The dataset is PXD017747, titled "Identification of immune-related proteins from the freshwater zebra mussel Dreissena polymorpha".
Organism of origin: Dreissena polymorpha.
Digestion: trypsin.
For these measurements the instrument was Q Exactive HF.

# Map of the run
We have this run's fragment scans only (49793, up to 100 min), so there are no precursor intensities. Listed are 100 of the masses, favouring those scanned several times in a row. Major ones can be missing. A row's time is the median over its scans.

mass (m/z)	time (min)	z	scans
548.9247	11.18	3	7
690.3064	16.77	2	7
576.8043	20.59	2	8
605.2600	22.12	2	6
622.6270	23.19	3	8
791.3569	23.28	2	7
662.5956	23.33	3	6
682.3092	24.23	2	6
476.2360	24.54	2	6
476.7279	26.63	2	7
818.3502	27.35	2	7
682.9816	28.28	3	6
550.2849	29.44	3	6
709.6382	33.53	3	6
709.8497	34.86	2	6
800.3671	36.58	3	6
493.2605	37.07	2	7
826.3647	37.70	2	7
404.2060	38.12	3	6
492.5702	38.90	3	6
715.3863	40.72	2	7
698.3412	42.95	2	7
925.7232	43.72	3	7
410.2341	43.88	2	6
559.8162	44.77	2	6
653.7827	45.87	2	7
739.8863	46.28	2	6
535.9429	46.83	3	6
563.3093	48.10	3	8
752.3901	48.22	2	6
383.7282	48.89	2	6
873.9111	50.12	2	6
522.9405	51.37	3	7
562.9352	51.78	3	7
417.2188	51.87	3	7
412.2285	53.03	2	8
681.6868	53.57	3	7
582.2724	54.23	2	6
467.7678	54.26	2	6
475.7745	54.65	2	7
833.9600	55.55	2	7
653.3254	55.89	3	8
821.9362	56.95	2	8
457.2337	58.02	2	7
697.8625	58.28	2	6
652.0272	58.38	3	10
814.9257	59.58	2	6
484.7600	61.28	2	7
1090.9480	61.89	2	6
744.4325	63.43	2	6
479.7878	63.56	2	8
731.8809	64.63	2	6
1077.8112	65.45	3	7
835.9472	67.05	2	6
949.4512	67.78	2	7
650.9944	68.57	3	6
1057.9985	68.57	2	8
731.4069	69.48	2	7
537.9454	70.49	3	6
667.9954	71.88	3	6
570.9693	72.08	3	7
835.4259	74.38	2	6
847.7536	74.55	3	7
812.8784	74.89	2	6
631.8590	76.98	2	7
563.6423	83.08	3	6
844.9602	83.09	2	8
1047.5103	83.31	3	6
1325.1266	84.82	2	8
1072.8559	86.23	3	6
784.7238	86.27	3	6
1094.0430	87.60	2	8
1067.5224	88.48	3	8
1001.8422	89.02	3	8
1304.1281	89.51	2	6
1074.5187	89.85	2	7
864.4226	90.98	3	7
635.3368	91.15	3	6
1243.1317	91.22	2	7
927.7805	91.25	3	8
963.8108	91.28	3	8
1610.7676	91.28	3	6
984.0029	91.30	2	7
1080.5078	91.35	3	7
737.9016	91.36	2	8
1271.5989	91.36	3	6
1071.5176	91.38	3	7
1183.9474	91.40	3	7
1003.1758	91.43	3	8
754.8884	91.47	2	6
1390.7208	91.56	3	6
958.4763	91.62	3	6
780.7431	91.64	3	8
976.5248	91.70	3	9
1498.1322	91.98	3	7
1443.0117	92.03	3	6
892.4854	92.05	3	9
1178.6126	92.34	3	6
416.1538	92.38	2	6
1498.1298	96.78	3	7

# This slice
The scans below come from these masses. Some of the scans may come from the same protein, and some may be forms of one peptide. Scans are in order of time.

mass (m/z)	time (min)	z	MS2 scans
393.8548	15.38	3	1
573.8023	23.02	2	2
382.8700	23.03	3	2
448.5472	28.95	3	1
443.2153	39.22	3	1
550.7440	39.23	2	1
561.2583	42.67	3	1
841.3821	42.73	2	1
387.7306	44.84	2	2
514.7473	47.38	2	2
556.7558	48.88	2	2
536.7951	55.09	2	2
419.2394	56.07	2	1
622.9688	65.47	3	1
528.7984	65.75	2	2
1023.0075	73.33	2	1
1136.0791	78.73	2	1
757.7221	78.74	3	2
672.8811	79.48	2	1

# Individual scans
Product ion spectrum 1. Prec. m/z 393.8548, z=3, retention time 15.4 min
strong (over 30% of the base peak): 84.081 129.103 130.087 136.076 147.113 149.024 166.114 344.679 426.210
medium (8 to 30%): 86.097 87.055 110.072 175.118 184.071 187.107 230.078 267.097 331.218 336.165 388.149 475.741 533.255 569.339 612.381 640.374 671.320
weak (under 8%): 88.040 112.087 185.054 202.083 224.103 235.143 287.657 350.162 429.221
Assigned peaks: 87.055 -> a1; 88.040 -> immonium D; 112.087 -> immonium R-NH3; 136.076 -> immonium Y; 166.114 -> y2²⁺; 175.118 -> y1; 202.083 -> a2; 230.078 -> b2; 287.657 -> y5²⁺; 331.218 -> y2; 336.165 -> y6-NH3²⁺; 344.679 -> y6²⁺; 426.210 -> y7²⁺; 429.221 -> y3-NH3; 475.741 -> y8²⁺; 533.255 -> y9²⁺; 671.320 -> y6-NH3
Top candidate: NDVYNGADRR
Certainty: near certain, 99%

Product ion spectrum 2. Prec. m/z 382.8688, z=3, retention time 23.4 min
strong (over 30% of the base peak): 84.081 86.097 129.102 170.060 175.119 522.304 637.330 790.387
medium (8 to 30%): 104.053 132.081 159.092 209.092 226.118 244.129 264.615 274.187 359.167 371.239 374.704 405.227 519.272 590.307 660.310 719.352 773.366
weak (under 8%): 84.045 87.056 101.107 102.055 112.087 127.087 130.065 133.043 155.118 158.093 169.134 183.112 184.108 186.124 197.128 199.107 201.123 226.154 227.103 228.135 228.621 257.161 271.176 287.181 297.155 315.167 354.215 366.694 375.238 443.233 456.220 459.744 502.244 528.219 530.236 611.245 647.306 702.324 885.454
Assigned peaks: 84.045 -> immonium E-H2O; 84.081 -> immonium K-NH3; 86.097 -> immonium L/I; 87.056 -> immonium N; 101.107 -> immonium K; 102.055 -> immonium E; 104.053 -> immonium M; 112.087 -> immonium R-NH3; 158.093 -> y1-NH3; 175.119 -> y1; 201.123 -> a2; 257.161 -> y2-NH3; 274.187 -> y2; 315.167 -> internal DKA; 405.227 -> y3; 459.744 -> y8²⁺; 502.244 -> y4-NH3; 519.272 -> y4; 590.307 -> y5; 702.324 -> y6-NH3; 719.352 -> y6; 773.366 -> y7-NH3; 790.387 -> y7
Top candidate: IDKAEANMVR
Certainty: likely, 75%

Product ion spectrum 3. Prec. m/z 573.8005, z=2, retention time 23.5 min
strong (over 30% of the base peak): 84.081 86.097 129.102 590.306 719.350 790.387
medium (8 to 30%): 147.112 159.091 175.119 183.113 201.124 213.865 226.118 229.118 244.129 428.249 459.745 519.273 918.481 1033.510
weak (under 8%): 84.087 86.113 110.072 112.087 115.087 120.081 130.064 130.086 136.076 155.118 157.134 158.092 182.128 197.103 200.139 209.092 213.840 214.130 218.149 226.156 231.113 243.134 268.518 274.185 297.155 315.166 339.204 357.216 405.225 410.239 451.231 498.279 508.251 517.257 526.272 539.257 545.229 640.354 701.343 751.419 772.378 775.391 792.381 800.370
Assigned peaks: 84.081 -> immonium K-NH3; 86.097 -> immonium L/I; 112.087 -> immonium R-NH3; 158.092 -> y1-NH3; 175.119 -> y1; 200.139 -> internal KA; 201.124 -> a2; 229.118 -> b2; 244.129 -> internal DK; 274.185 -> y2; 315.166 -> internal DKA; 339.204 -> b3-H2O; 357.216 -> b3; 405.225 -> y3; 410.239 -> b4-H2O; 428.249 -> b4; 451.231 -> y8-NH3²⁺; 459.745 -> y8²⁺; 508.251 -> y9-H2O²⁺; 517.257 -> y9²⁺; 519.273 -> y4; 590.306 -> y5; 701.343 -> y6-H2O; 719.350 -> y6; 772.378 -> y7-H2O; 790.387 -> y7; 918.481 -> y8; 1033.510 -> y9
Top candidate: IDKAEANMVR
Certainty: likely, 75%

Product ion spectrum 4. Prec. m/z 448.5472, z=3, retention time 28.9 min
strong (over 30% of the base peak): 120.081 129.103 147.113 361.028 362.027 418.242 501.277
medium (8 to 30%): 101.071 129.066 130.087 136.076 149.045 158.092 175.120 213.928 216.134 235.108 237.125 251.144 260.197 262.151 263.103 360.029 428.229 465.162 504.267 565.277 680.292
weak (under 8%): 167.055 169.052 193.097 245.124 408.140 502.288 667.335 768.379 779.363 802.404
Assigned peaks: 120.081 -> immonium F; 158.092 -> y1-NH3; 175.120 -> y1; 216.134 -> b2; 245.124 -> y2-NH3; 262.151 -> y2; 418.242 -> y4; 465.162 -> internal FDSD; 501.277 -> y5-CH4SO; 565.277 -> y5; 680.292 -> b6; 779.363 -> b7; 802.404 -> y8-CH4SO
Top candidate: SKFDSDVM(+15.99)GVSR
Certainty: near certain, 99%

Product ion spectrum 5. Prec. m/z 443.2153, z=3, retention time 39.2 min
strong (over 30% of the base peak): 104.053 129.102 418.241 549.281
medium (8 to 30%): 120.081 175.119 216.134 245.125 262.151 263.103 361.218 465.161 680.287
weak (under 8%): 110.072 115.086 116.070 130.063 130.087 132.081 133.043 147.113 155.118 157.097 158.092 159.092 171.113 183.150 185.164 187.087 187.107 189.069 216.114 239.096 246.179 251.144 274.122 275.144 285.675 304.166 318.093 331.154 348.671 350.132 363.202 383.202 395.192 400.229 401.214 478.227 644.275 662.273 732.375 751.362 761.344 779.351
Against scan 4, the neutral mass is about 16.00 Da lighter. Shared peaks include that scan's b2, b6, b7, y1, y2 and y4. Shifted by that mass: scan 4's y5 to 549.281.
Assigned peaks: 104.053 -> immonium M; 120.081 -> immonium F; 129.102 -> internal GV-CO; 157.097 -> internal GV; 158.092 -> y1-NH3; 175.119 -> y1; 187.107 -> internal VS; 189.069 -> internal MG; 216.134 -> b2; 245.125 -> y2-NH3; 262.151 -> y2; 263.103 -> internal FD; 275.144 -> y5²⁺; 318.093 -> internal DSD; 350.132 -> internal FDS; 361.218 -> y3; 363.202 -> b3; 400.229 -> y4-H2O; 401.214 -> y4-NH3; 418.241 -> y4; 465.161 -> internal FDSD; 478.227 -> b4; 549.281 -> y5; 662.273 -> b6-H2O; 680.287 -> b6; 751.362 -> a7; 761.344 -> b7-H2O; 779.351 -> b7
Top candidate: SKFDSDVMGVSR
Certainty: near certain, 99%

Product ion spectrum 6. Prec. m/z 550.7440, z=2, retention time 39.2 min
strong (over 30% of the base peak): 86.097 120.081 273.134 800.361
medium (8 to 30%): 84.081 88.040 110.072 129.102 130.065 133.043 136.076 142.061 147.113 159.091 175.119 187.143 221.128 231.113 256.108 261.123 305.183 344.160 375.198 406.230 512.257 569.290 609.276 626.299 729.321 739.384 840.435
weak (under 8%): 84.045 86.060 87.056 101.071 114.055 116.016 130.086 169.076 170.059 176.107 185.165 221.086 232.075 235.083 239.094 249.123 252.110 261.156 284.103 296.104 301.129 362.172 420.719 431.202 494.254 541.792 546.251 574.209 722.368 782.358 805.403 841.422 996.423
Assigned peaks: 84.081 -> immonium K-NH3; 87.056 -> a1; 129.102 -> y1-H2O; 130.086 -> y1-NH3; 133.043 -> immonium C(cam); 136.076 -> immonium Y; 147.113 -> y1; 159.091 -> immonium W; 273.134 -> a2; 284.103 -> b2-NH3; 301.129 -> b2; 305.183 -> y3; 406.230 -> y4; 569.290 -> y5; 729.321 -> y6; 782.358 -> y7-H2O; 800.361 -> y7
Top candidate: NWAC(+57.02)YTGTK
Certainty: near certain, 99%

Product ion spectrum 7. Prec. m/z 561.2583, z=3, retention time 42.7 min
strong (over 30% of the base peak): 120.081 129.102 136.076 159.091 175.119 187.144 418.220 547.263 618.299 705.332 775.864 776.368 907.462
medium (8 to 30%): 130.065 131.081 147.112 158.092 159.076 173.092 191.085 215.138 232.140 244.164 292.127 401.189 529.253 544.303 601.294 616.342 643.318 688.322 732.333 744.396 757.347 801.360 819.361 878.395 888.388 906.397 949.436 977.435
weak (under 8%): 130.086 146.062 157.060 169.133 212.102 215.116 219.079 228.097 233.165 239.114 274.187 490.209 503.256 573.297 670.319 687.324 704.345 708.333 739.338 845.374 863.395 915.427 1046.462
Assigned peaks: 131.081 -> internal SA-CO; 158.092 -> y1-NH3; 159.076 -> internal SA; 159.091 -> immonium W; 175.119 -> y1; 191.085 -> a2; 215.116 -> y2-NH3; 219.079 -> b2; 232.140 -> y2; 401.189 -> y3-NH3; 418.220 -> y3; 490.209 -> b4; 529.253 -> y4-H2O; 547.263 -> y4; 618.299 -> y5; 687.324 -> y6-H2O; 705.332 -> y6; 732.333 -> b6; 775.864 -> y14²⁺; 776.368 -> y7; 801.360 -> b7-H2O; 819.361 -> b7; 863.395 -> y8; 888.388 -> b8-H2O; 906.397 -> b8; 949.436 -> a9; 977.435 -> b9; 1046.462 -> b10-H2O
Top candidate: MSDRLESSASAEWGR
Certainty: near certain, 99%

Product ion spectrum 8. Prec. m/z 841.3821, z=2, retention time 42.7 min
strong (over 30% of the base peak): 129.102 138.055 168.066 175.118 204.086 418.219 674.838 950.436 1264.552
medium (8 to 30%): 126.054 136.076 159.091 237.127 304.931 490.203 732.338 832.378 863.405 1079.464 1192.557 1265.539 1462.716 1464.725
The same neutral mass as scan 7, in a different charge state and at about the same time. Shared peaks include scan 7's b4, b6, y1, y3 and y8.
Assigned peaks: 159.091 -> immonium W; 175.118 -> y1; 418.219 -> y3; 490.203 -> b4; 674.838 -> y12²⁺; 732.338 -> b6; 832.378 -> p-H2O²⁺; 863.405 -> y8; 950.436 -> y9; 1079.464 -> y10; 1192.557 -> y11; 1264.552 -> b12
Top candidate: MSDRLESSASAEWGR
Certainty: near certain, 99%

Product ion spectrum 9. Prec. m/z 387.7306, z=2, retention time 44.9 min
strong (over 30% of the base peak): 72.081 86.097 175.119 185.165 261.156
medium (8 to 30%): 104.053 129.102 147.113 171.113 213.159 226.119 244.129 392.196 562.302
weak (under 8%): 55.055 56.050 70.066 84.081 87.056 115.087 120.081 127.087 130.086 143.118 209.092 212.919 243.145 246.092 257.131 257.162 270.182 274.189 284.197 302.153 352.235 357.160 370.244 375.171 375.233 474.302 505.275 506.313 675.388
Assigned peaks: 72.081 -> immonium V; 84.081 -> immonium K-NH3; 86.097 -> immonium L/I; 87.056 -> immonium N; 104.053 -> immonium M; 129.102 -> y1-H2O; 130.086 -> y1-NH3; 143.118 -> internal LG-CO; 147.113 -> y1; 171.113 -> internal LG; 185.165 -> a2; 213.159 -> b2; 243.145 -> y2-H2O; 244.129 -> y2-NH3; 246.092 -> internal MN; 261.156 -> y2; 270.182 -> b3; 284.197 -> internal LGL; 302.153 -> internal GLM; 375.171 -> y3-NH3; 392.196 -> y3; 505.275 -> y4; 562.302 -> y5; 675.388 -> y6
Top candidate: VLGLMNK
Certainty: very likely, 95%

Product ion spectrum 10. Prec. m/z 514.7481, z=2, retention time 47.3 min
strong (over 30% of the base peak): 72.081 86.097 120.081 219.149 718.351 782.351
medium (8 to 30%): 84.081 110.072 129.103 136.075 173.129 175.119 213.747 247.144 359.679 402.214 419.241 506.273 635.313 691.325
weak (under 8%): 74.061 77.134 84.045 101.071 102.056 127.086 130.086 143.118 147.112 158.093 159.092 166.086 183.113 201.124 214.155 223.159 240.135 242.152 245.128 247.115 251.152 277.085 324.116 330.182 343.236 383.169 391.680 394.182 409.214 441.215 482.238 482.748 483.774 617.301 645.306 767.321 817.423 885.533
Assigned peaks: 72.081 -> immonium V; 84.045 -> immonium E-H2O; 102.056 -> immonium E; 120.081 -> immonium F; 158.093 -> y1-NH3; 175.119 -> y1; 219.149 -> a2; 245.128 -> y4-NH3²⁺; 247.144 -> b2; 277.085 -> internal M(+15.99)E; 330.182 -> b3-CH4SO; 359.679 -> y6-CH4SO²⁺; 383.169 -> y6-NH3²⁺; 391.680 -> y6²⁺; 394.182 -> b3; 402.214 -> y3-NH3; 409.214 -> y7-CH4SO²⁺; 419.241 -> y3; 441.215 -> y7²⁺; 482.748 -> p-CH4SO²⁺; 506.273 -> y4; 617.301 -> y5-H2O; 635.313 -> y5; 718.351 -> y6-CH4SO; 782.351 -> y6; 817.423 -> y7-CH4SO
Top candidate: FVM(+15.99)ESPFR
Certainty: near certain, 99%

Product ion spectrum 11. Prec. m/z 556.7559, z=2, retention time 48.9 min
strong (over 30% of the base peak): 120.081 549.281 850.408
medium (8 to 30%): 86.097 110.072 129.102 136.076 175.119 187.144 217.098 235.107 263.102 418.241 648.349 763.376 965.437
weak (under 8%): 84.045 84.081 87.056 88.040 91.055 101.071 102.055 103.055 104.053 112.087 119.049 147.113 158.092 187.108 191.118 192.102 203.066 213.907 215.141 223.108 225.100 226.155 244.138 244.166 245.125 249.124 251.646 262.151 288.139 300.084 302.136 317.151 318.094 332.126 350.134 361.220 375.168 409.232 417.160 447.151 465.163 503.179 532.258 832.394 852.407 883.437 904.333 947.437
Against scan 5, the neutral mass is about 215.13 Da lighter. Shared peaks include that scan's y1, y2, y3, y4 and y5. Moved by the same mass: scan 5's b4 to 263.102 (b2 here), b6 to 465.163 (b4 here).
Assigned peaks: 88.040 -> immonium D; 104.053 -> immonium M; 112.087 -> immonium R-NH3; 120.081 -> immonium F; 158.092 -> y1-NH3; 175.119 -> y1; 187.108 -> internal VS; 203.066 -> internal DS; 235.107 -> a2; 244.138 -> y2-H2O; 245.125 -> y2-NH3; 262.151 -> y2; 263.102 -> b2; 288.139 -> internal VMG; 300.084 -> internal DSD-H2O; 302.136 -> internal SDV; 318.094 -> internal DSD; 332.126 -> b3-H2O; 350.134 -> b3; 361.220 -> y3; 375.168 -> internal MGVS; 417.160 -> internal DSDV; 418.241 -> y4; 447.151 -> b4-H2O; 465.163 -> b4; 532.258 -> y5-NH3; 549.281 -> y5; 648.349 -> y6; 763.376 -> y7; 832.394 -> y8-H2O; 850.408 -> y8; 965.437 -> y9
Top candidate: FDSDVMGVSR
Certainty: near certain, 99%

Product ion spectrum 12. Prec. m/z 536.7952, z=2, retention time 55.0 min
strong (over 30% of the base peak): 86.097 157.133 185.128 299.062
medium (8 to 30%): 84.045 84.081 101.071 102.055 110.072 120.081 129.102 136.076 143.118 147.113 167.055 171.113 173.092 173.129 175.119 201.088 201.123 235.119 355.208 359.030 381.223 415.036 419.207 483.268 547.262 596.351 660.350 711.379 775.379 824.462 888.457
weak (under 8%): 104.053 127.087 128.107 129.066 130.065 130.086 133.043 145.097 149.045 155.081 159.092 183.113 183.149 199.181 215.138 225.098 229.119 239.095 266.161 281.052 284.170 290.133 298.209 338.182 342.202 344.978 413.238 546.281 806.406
Assigned peaks: 84.045 -> immonium Q-NH3; 86.097 -> immonium L/I; 101.071 -> immonium Q; 104.053 -> immonium M; 157.133 -> a2; 175.119 -> y1; 185.128 -> b2; 298.209 -> b3; 342.202 -> internal LLD; 355.208 -> y3-CH4SO; 413.238 -> b4; 419.207 -> y3; 483.268 -> y4-CH4SO; 547.262 -> y4; 596.351 -> y5-CH4SO; 660.350 -> y5; 711.379 -> y6-CH4SO; 775.379 -> y6; 824.462 -> y7-CH4SO; 888.457 -> y7
Top candidate: ALLDIQPM(+15.99)R
Certainty: near certain, 99%

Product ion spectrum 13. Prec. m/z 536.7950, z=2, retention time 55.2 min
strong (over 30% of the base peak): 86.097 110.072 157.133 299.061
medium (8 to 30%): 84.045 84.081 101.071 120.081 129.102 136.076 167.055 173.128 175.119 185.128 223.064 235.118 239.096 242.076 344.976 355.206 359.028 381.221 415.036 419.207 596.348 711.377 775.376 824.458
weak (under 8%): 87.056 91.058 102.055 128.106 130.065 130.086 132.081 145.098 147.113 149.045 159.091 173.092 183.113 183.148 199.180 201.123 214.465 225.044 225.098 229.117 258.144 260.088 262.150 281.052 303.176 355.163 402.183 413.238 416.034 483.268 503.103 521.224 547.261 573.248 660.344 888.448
The same precursor as scan 12 and at about the same time. Recurring here: that scan's b2, b4, y1, y3, y4, y5, y6 and y7.
Assigned peaks: 84.045 -> immonium Q-NH3; 86.097 -> immonium L/I; 101.071 -> immonium Q; 157.133 -> a2; 175.119 -> y1; 185.128 -> b2; 355.206 -> y3-CH4SO; 402.183 -> y3-NH3; 413.238 -> b4; 419.207 -> y3; 483.268 -> y4-CH4SO; 547.261 -> y4; 596.348 -> y5-CH4SO; 660.344 -> y5; 711.377 -> y6-CH4SO; 775.376 -> y6; 824.458 -> y7-CH4SO; 888.448 -> y7
Top candidate: ALLDIQPM(+15.99)R
Certainty: near certain, 99%

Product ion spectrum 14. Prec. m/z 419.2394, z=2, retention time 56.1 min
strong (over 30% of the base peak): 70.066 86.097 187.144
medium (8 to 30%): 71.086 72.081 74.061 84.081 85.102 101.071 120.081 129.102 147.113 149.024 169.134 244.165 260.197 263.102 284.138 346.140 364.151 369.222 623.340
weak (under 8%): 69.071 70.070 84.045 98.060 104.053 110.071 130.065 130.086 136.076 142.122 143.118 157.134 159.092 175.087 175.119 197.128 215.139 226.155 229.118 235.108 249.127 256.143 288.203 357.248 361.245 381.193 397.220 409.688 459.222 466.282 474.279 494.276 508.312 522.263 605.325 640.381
Assigned peaks: 74.061 -> a1; 84.081 -> immonium K-NH3; 86.097 -> immonium L/I; 120.081 -> immonium F; 129.102 -> y1-H2O; 130.086 -> y1-NH3; 147.113 -> y1; 187.144 -> a2; 197.128 -> b2-H2O; 215.139 -> b2; 229.118 -> internal ID; 235.108 -> internal DF-CO; 260.197 -> y2; 263.102 -> internal DF; 346.140 -> internal DFT-H2O; 361.245 -> y3; 364.151 -> internal DFT; 459.222 -> b4-H2O; 508.312 -> y4; 605.325 -> y5-H2O; 623.340 -> y5
Top candidate: TIDFTIK
Certainty: very likely, 85%

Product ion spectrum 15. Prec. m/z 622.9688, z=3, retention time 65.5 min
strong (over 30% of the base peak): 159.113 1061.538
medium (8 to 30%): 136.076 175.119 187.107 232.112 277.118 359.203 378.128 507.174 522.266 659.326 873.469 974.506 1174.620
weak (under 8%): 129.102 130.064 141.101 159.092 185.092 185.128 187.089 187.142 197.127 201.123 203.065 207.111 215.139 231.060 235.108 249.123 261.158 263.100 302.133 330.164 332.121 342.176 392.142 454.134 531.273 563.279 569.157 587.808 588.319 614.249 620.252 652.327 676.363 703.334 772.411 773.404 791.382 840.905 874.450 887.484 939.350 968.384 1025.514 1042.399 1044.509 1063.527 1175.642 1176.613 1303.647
Assigned peaks: 136.076 -> immonium Y; 159.113 -> a2; 175.119 -> y1; 185.092 -> internal PS; 187.107 -> b2; 187.142 -> internal TL-CO; 197.127 -> internal TL-H2O; 201.123 -> internal IS; 203.065 -> internal DD-CO; 215.139 -> internal TL; 231.060 -> internal DD; 235.108 -> internal DF-CO; 249.123 -> internal FE-CO; 263.100 -> internal DF; 277.118 -> internal FE; 302.133 -> b3; 330.164 -> y5²⁺; 342.176 -> y3-NH3; 359.203 -> y3; 378.128 -> internal DDF; 392.142 -> internal DFE; 507.174 -> internal DDFE; 522.266 -> y4; 531.273 -> y9²⁺; 587.808 -> y10²⁺; 652.327 -> y11²⁺; 659.326 -> y5; 772.411 -> y6; 840.905 -> y14²⁺; 974.506 -> y8; 1044.509 -> y9-NH3; 1061.538 -> y9; 1174.620 -> y10; 1303.647 -> y11
Top candidate: SVDDFEISTTLHYPSR
Certainty: near certain, 99%

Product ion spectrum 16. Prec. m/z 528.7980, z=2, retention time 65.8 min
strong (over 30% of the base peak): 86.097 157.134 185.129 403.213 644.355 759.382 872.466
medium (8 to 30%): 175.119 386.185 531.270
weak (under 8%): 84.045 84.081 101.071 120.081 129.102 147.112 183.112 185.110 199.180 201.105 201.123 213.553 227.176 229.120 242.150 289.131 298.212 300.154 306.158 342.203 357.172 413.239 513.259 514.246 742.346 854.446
Relative to scan 13, this peptide measures about 15.99 Da lighter. The peaks in common include that scan's b2, b4 and y1. Shifted by that mass: scan 13's y3 to 403.213, y4 to 531.270, y5 to 644.355, y6 to 759.382, y7 to 872.466.
Assigned peaks: 84.045 -> immonium Q-NH3; 86.097 -> immonium L/I; 101.071 -> immonium Q; 157.134 -> a2; 175.119 -> y1; 185.129 -> b2; 199.180 -> internal LL-CO; 201.123 -> internal LD-CO; 227.176 -> internal LL; 229.120 -> internal LD; 242.150 -> internal IQ; 289.131 -> y2-NH3; 298.212 -> b3; 306.158 -> y2; 342.203 -> internal LLD; 386.185 -> y3-NH3; 403.213 -> y3; 413.239 -> b4; 513.259 -> y4-H2O; 514.246 -> y4-NH3; 531.270 -> y4; 644.355 -> y5; 759.382 -> y6; 872.466 -> y7
Top candidate: ALLDIQPMR
Certainty: near certain, 99%

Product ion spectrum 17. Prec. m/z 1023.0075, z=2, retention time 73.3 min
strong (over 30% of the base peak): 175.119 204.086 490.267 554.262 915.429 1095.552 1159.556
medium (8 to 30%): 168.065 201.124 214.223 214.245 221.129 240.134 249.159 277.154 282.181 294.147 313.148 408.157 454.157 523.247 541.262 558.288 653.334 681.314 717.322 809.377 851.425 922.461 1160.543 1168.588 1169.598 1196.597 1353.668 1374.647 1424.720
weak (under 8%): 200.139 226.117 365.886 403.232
Assigned peaks: 201.124 -> b2; 240.134 -> b3-H2O; 294.147 -> y2; 313.148 -> internal NTP; 408.157 -> internal PYM(+15.99); 490.267 -> y4-CH4SO; 541.262 -> b6-NH3; 554.262 -> y4; 558.288 -> b6; 653.334 -> y5-CH4SO; 717.322 -> y5; 851.425 -> y7-CH4SO; 915.429 -> y7; 1095.552 -> y9-CH4SO; 1159.556 -> y9; 1196.597 -> y10-CH4SO; 1374.647 -> y11
Top candidate: ISGSVNLNTPFPTYPYM(+15.99)K
Certainty: very likely, 90%

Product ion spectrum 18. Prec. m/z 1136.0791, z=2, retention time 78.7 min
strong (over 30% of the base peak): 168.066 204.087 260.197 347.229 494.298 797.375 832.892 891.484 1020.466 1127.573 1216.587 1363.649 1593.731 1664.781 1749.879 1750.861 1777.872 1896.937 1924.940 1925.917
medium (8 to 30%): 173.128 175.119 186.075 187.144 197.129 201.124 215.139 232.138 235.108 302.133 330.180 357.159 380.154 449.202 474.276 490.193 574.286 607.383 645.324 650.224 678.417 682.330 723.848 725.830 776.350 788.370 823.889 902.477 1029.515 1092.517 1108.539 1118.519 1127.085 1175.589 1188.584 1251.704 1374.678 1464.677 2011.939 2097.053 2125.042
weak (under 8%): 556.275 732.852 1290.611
Assigned peaks: 173.128 -> internal SL-CO; 187.144 -> a2; 197.129 -> b2-H2O; 201.124 -> internal SL; 215.139 -> b2; 235.108 -> internal FS; 260.197 -> y2; 302.133 -> internal TEA; 347.229 -> y3; 357.159 -> b3-H2O; 449.202 -> internal FTEA; 490.193 -> b4; 494.298 -> y4; 574.286 -> internal PVFTE; 607.383 -> y5; 645.324 -> internal PVFTEA; 650.224 -> b5; 678.417 -> y6; 682.330 -> b11²⁺; 723.848 -> b12-H2O²⁺; 732.852 -> b12²⁺; 788.370 -> b13-H2O²⁺; 797.375 -> b13²⁺; 823.889 -> b14-H2O²⁺; 832.892 -> b14²⁺; 891.484 -> y15²⁺; 1020.466 -> b8; 1127.085 -> p-H2O²⁺; 1127.573 -> p-NH3²⁺; 1188.584 -> a10; 1216.587 -> b10; 1251.704 -> y11; 1363.649 -> b11; 1464.677 -> b12; 1593.731 -> b13; 1664.781 -> b14; 1777.872 -> b15; 1896.937 -> a16; 1924.940 -> b16; 2011.939 -> b17; 2097.053 -> a18; 2125.042 -> b18
Top candidate: ITC(+57.02)DC(+57.02)ITRPVFTEAIFSLK
Certainty: near certain, 99%

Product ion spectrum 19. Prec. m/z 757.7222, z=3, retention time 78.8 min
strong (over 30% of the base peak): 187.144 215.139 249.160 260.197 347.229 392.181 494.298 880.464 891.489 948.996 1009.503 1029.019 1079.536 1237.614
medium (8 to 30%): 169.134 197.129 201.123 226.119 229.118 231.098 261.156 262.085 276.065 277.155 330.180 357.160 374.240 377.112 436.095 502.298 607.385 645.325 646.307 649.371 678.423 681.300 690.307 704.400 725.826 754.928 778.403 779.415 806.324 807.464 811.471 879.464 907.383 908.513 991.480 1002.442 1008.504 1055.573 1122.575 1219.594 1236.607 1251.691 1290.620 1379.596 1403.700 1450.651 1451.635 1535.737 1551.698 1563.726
Same neutral mass as scan 18, at another charge and at about the same time. Shared peaks include scan 18's b2, y2, y3, y4, y5, y6, y11 and y15²⁺.
Assigned peaks: 187.144 -> a2; 197.129 -> b2-H2O; 201.123 -> internal SL; 215.139 -> b2; 231.098 -> internal TE; 260.197 -> y2; 262.085 -> internal TC(+57.02); 276.065 -> internal C(+57.02)D; 347.229 -> y3; 357.160 -> b3-H2O; 377.112 -> internal TC(+57.02)D; 436.095 -> internal C(+57.02)DC(+57.02); 494.298 -> y4; 607.385 -> y5; 645.325 -> internal PVFTEA; 678.423 -> y6; 704.400 -> y12²⁺; 754.928 -> y13²⁺; 807.464 -> y7; 811.471 -> y14²⁺; 891.489 -> y15²⁺; 908.513 -> y8; 948.996 -> y16²⁺; 1002.442 -> b8-H2O; 1029.019 -> y17²⁺; 1055.573 -> y9; 1079.536 -> y18²⁺; 1251.691 -> y11
Top candidate: ITC(+57.02)DC(+57.02)ITRPVFTEAIFSLK
Certainty: near certain, 99%

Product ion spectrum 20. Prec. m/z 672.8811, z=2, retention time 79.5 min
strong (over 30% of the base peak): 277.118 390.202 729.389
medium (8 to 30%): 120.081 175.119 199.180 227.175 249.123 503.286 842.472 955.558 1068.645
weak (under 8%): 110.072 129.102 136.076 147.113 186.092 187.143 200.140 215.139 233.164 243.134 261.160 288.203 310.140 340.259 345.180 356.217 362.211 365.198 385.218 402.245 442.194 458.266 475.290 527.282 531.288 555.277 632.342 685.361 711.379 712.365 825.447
Assigned peaks: 120.081 -> immonium F; 175.119 -> y1; 199.180 -> internal LL-CO; 215.139 -> internal EL-CO; 227.175 -> internal LL; 243.134 -> internal EL; 249.123 -> a2; 277.118 -> b2; 288.203 -> y2; 340.259 -> internal LLI; 356.217 -> internal ELL; 362.211 -> a3; 365.198 -> y6²⁺; 385.218 -> y3-NH3; 390.202 -> b3; 402.245 -> y3; 442.194 -> internal PTEN; 475.290 -> a4; 503.286 -> b4; 531.288 -> y4; 555.277 -> internal PTENL; 632.342 -> y5; 711.379 -> y6-H2O; 712.365 -> y6-NH3; 729.389 -> y6; 825.447 -> y7-NH3; 842.472 -> y7; 955.558 -> y8; 1068.645 -> y9
Top candidate: FELLIPTENLR
Certainty: near certain, 99%

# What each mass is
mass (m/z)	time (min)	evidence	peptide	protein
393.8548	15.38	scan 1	NDVYNGADRR	Uncharacterized protein (A0A9D4HGB3)
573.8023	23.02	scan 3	IDKAEANMVR (uncertain)	-
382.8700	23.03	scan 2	IDKAEANMVR (uncertain)	-
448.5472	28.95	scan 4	SKFDSDVM(+15.99)GVSR	Uncharacterized protein (A0A9D4HGB3)
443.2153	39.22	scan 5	SKFDSDVMGVSR	Uncharacterized protein (A0A9D4HGB3)
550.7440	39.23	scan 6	NWAC(+57.02)YTGTK	Dipeptidyl peptidase 1 (A0A9D4JS42)
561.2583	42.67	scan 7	MSDRLESSASAEWGR	Uncharacterized protein (A0A9D4HGB3)
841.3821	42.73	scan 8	MSDRLESSASAEWGR	Uncharacterized protein (A0A9D4HGB3)
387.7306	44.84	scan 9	VLGLMNK	Uncharacterized protein (A0A9D4HGB3)
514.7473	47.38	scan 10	FVM(+15.99)ESPFR	Uncharacterized protein (A0A9D4HGB3)
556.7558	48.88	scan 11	FDSDVMGVSR	Uncharacterized protein (A0A9D4HGB3)
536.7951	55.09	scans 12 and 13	ALLDIQPM(+15.99)R	Uncharacterized protein (A0A9D4HGB3)
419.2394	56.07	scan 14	TIDFTIK	Uncharacterized protein (A0A9D4HGB3)
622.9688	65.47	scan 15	SVDDFEISTTLHYPSR	Uncharacterized protein (A0A9D4HGB3)
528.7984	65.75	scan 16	ALLDIQPMR	Uncharacterized protein (A0A9D4HGB3)
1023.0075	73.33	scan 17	ISGSVNLNTPFPTYPYM(+15.99)K	Uncharacterized protein (A0A9D4HGB3)
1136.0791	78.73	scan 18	ITC(+57.02)DC(+57.02)ITRPVFTEAIFSLK	Uncharacterized protein (A0A9D4HGB3)
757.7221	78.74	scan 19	ITC(+57.02)DC(+57.02)ITRPVFTEAIFSLK	Uncharacterized protein (A0A9D4HGB3)
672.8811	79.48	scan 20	FELLIPTENLR	Uncharacterized protein (A0A9D4HGB3)

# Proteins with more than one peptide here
- Scans 1, 4, 5, 7, 8, 9, 10, 11, 12, 13, 14, 15, 16, 17, 18, 19 and 20: 12 peptides of Uncharacterized protein (DPMN_105037, A0A9D4HGB3). These scans cover residues 207-229, 258-267, 349-363, 442-448, 475-483, 508-518, 728-757, 820-838 and 845-852 of its 857 residues.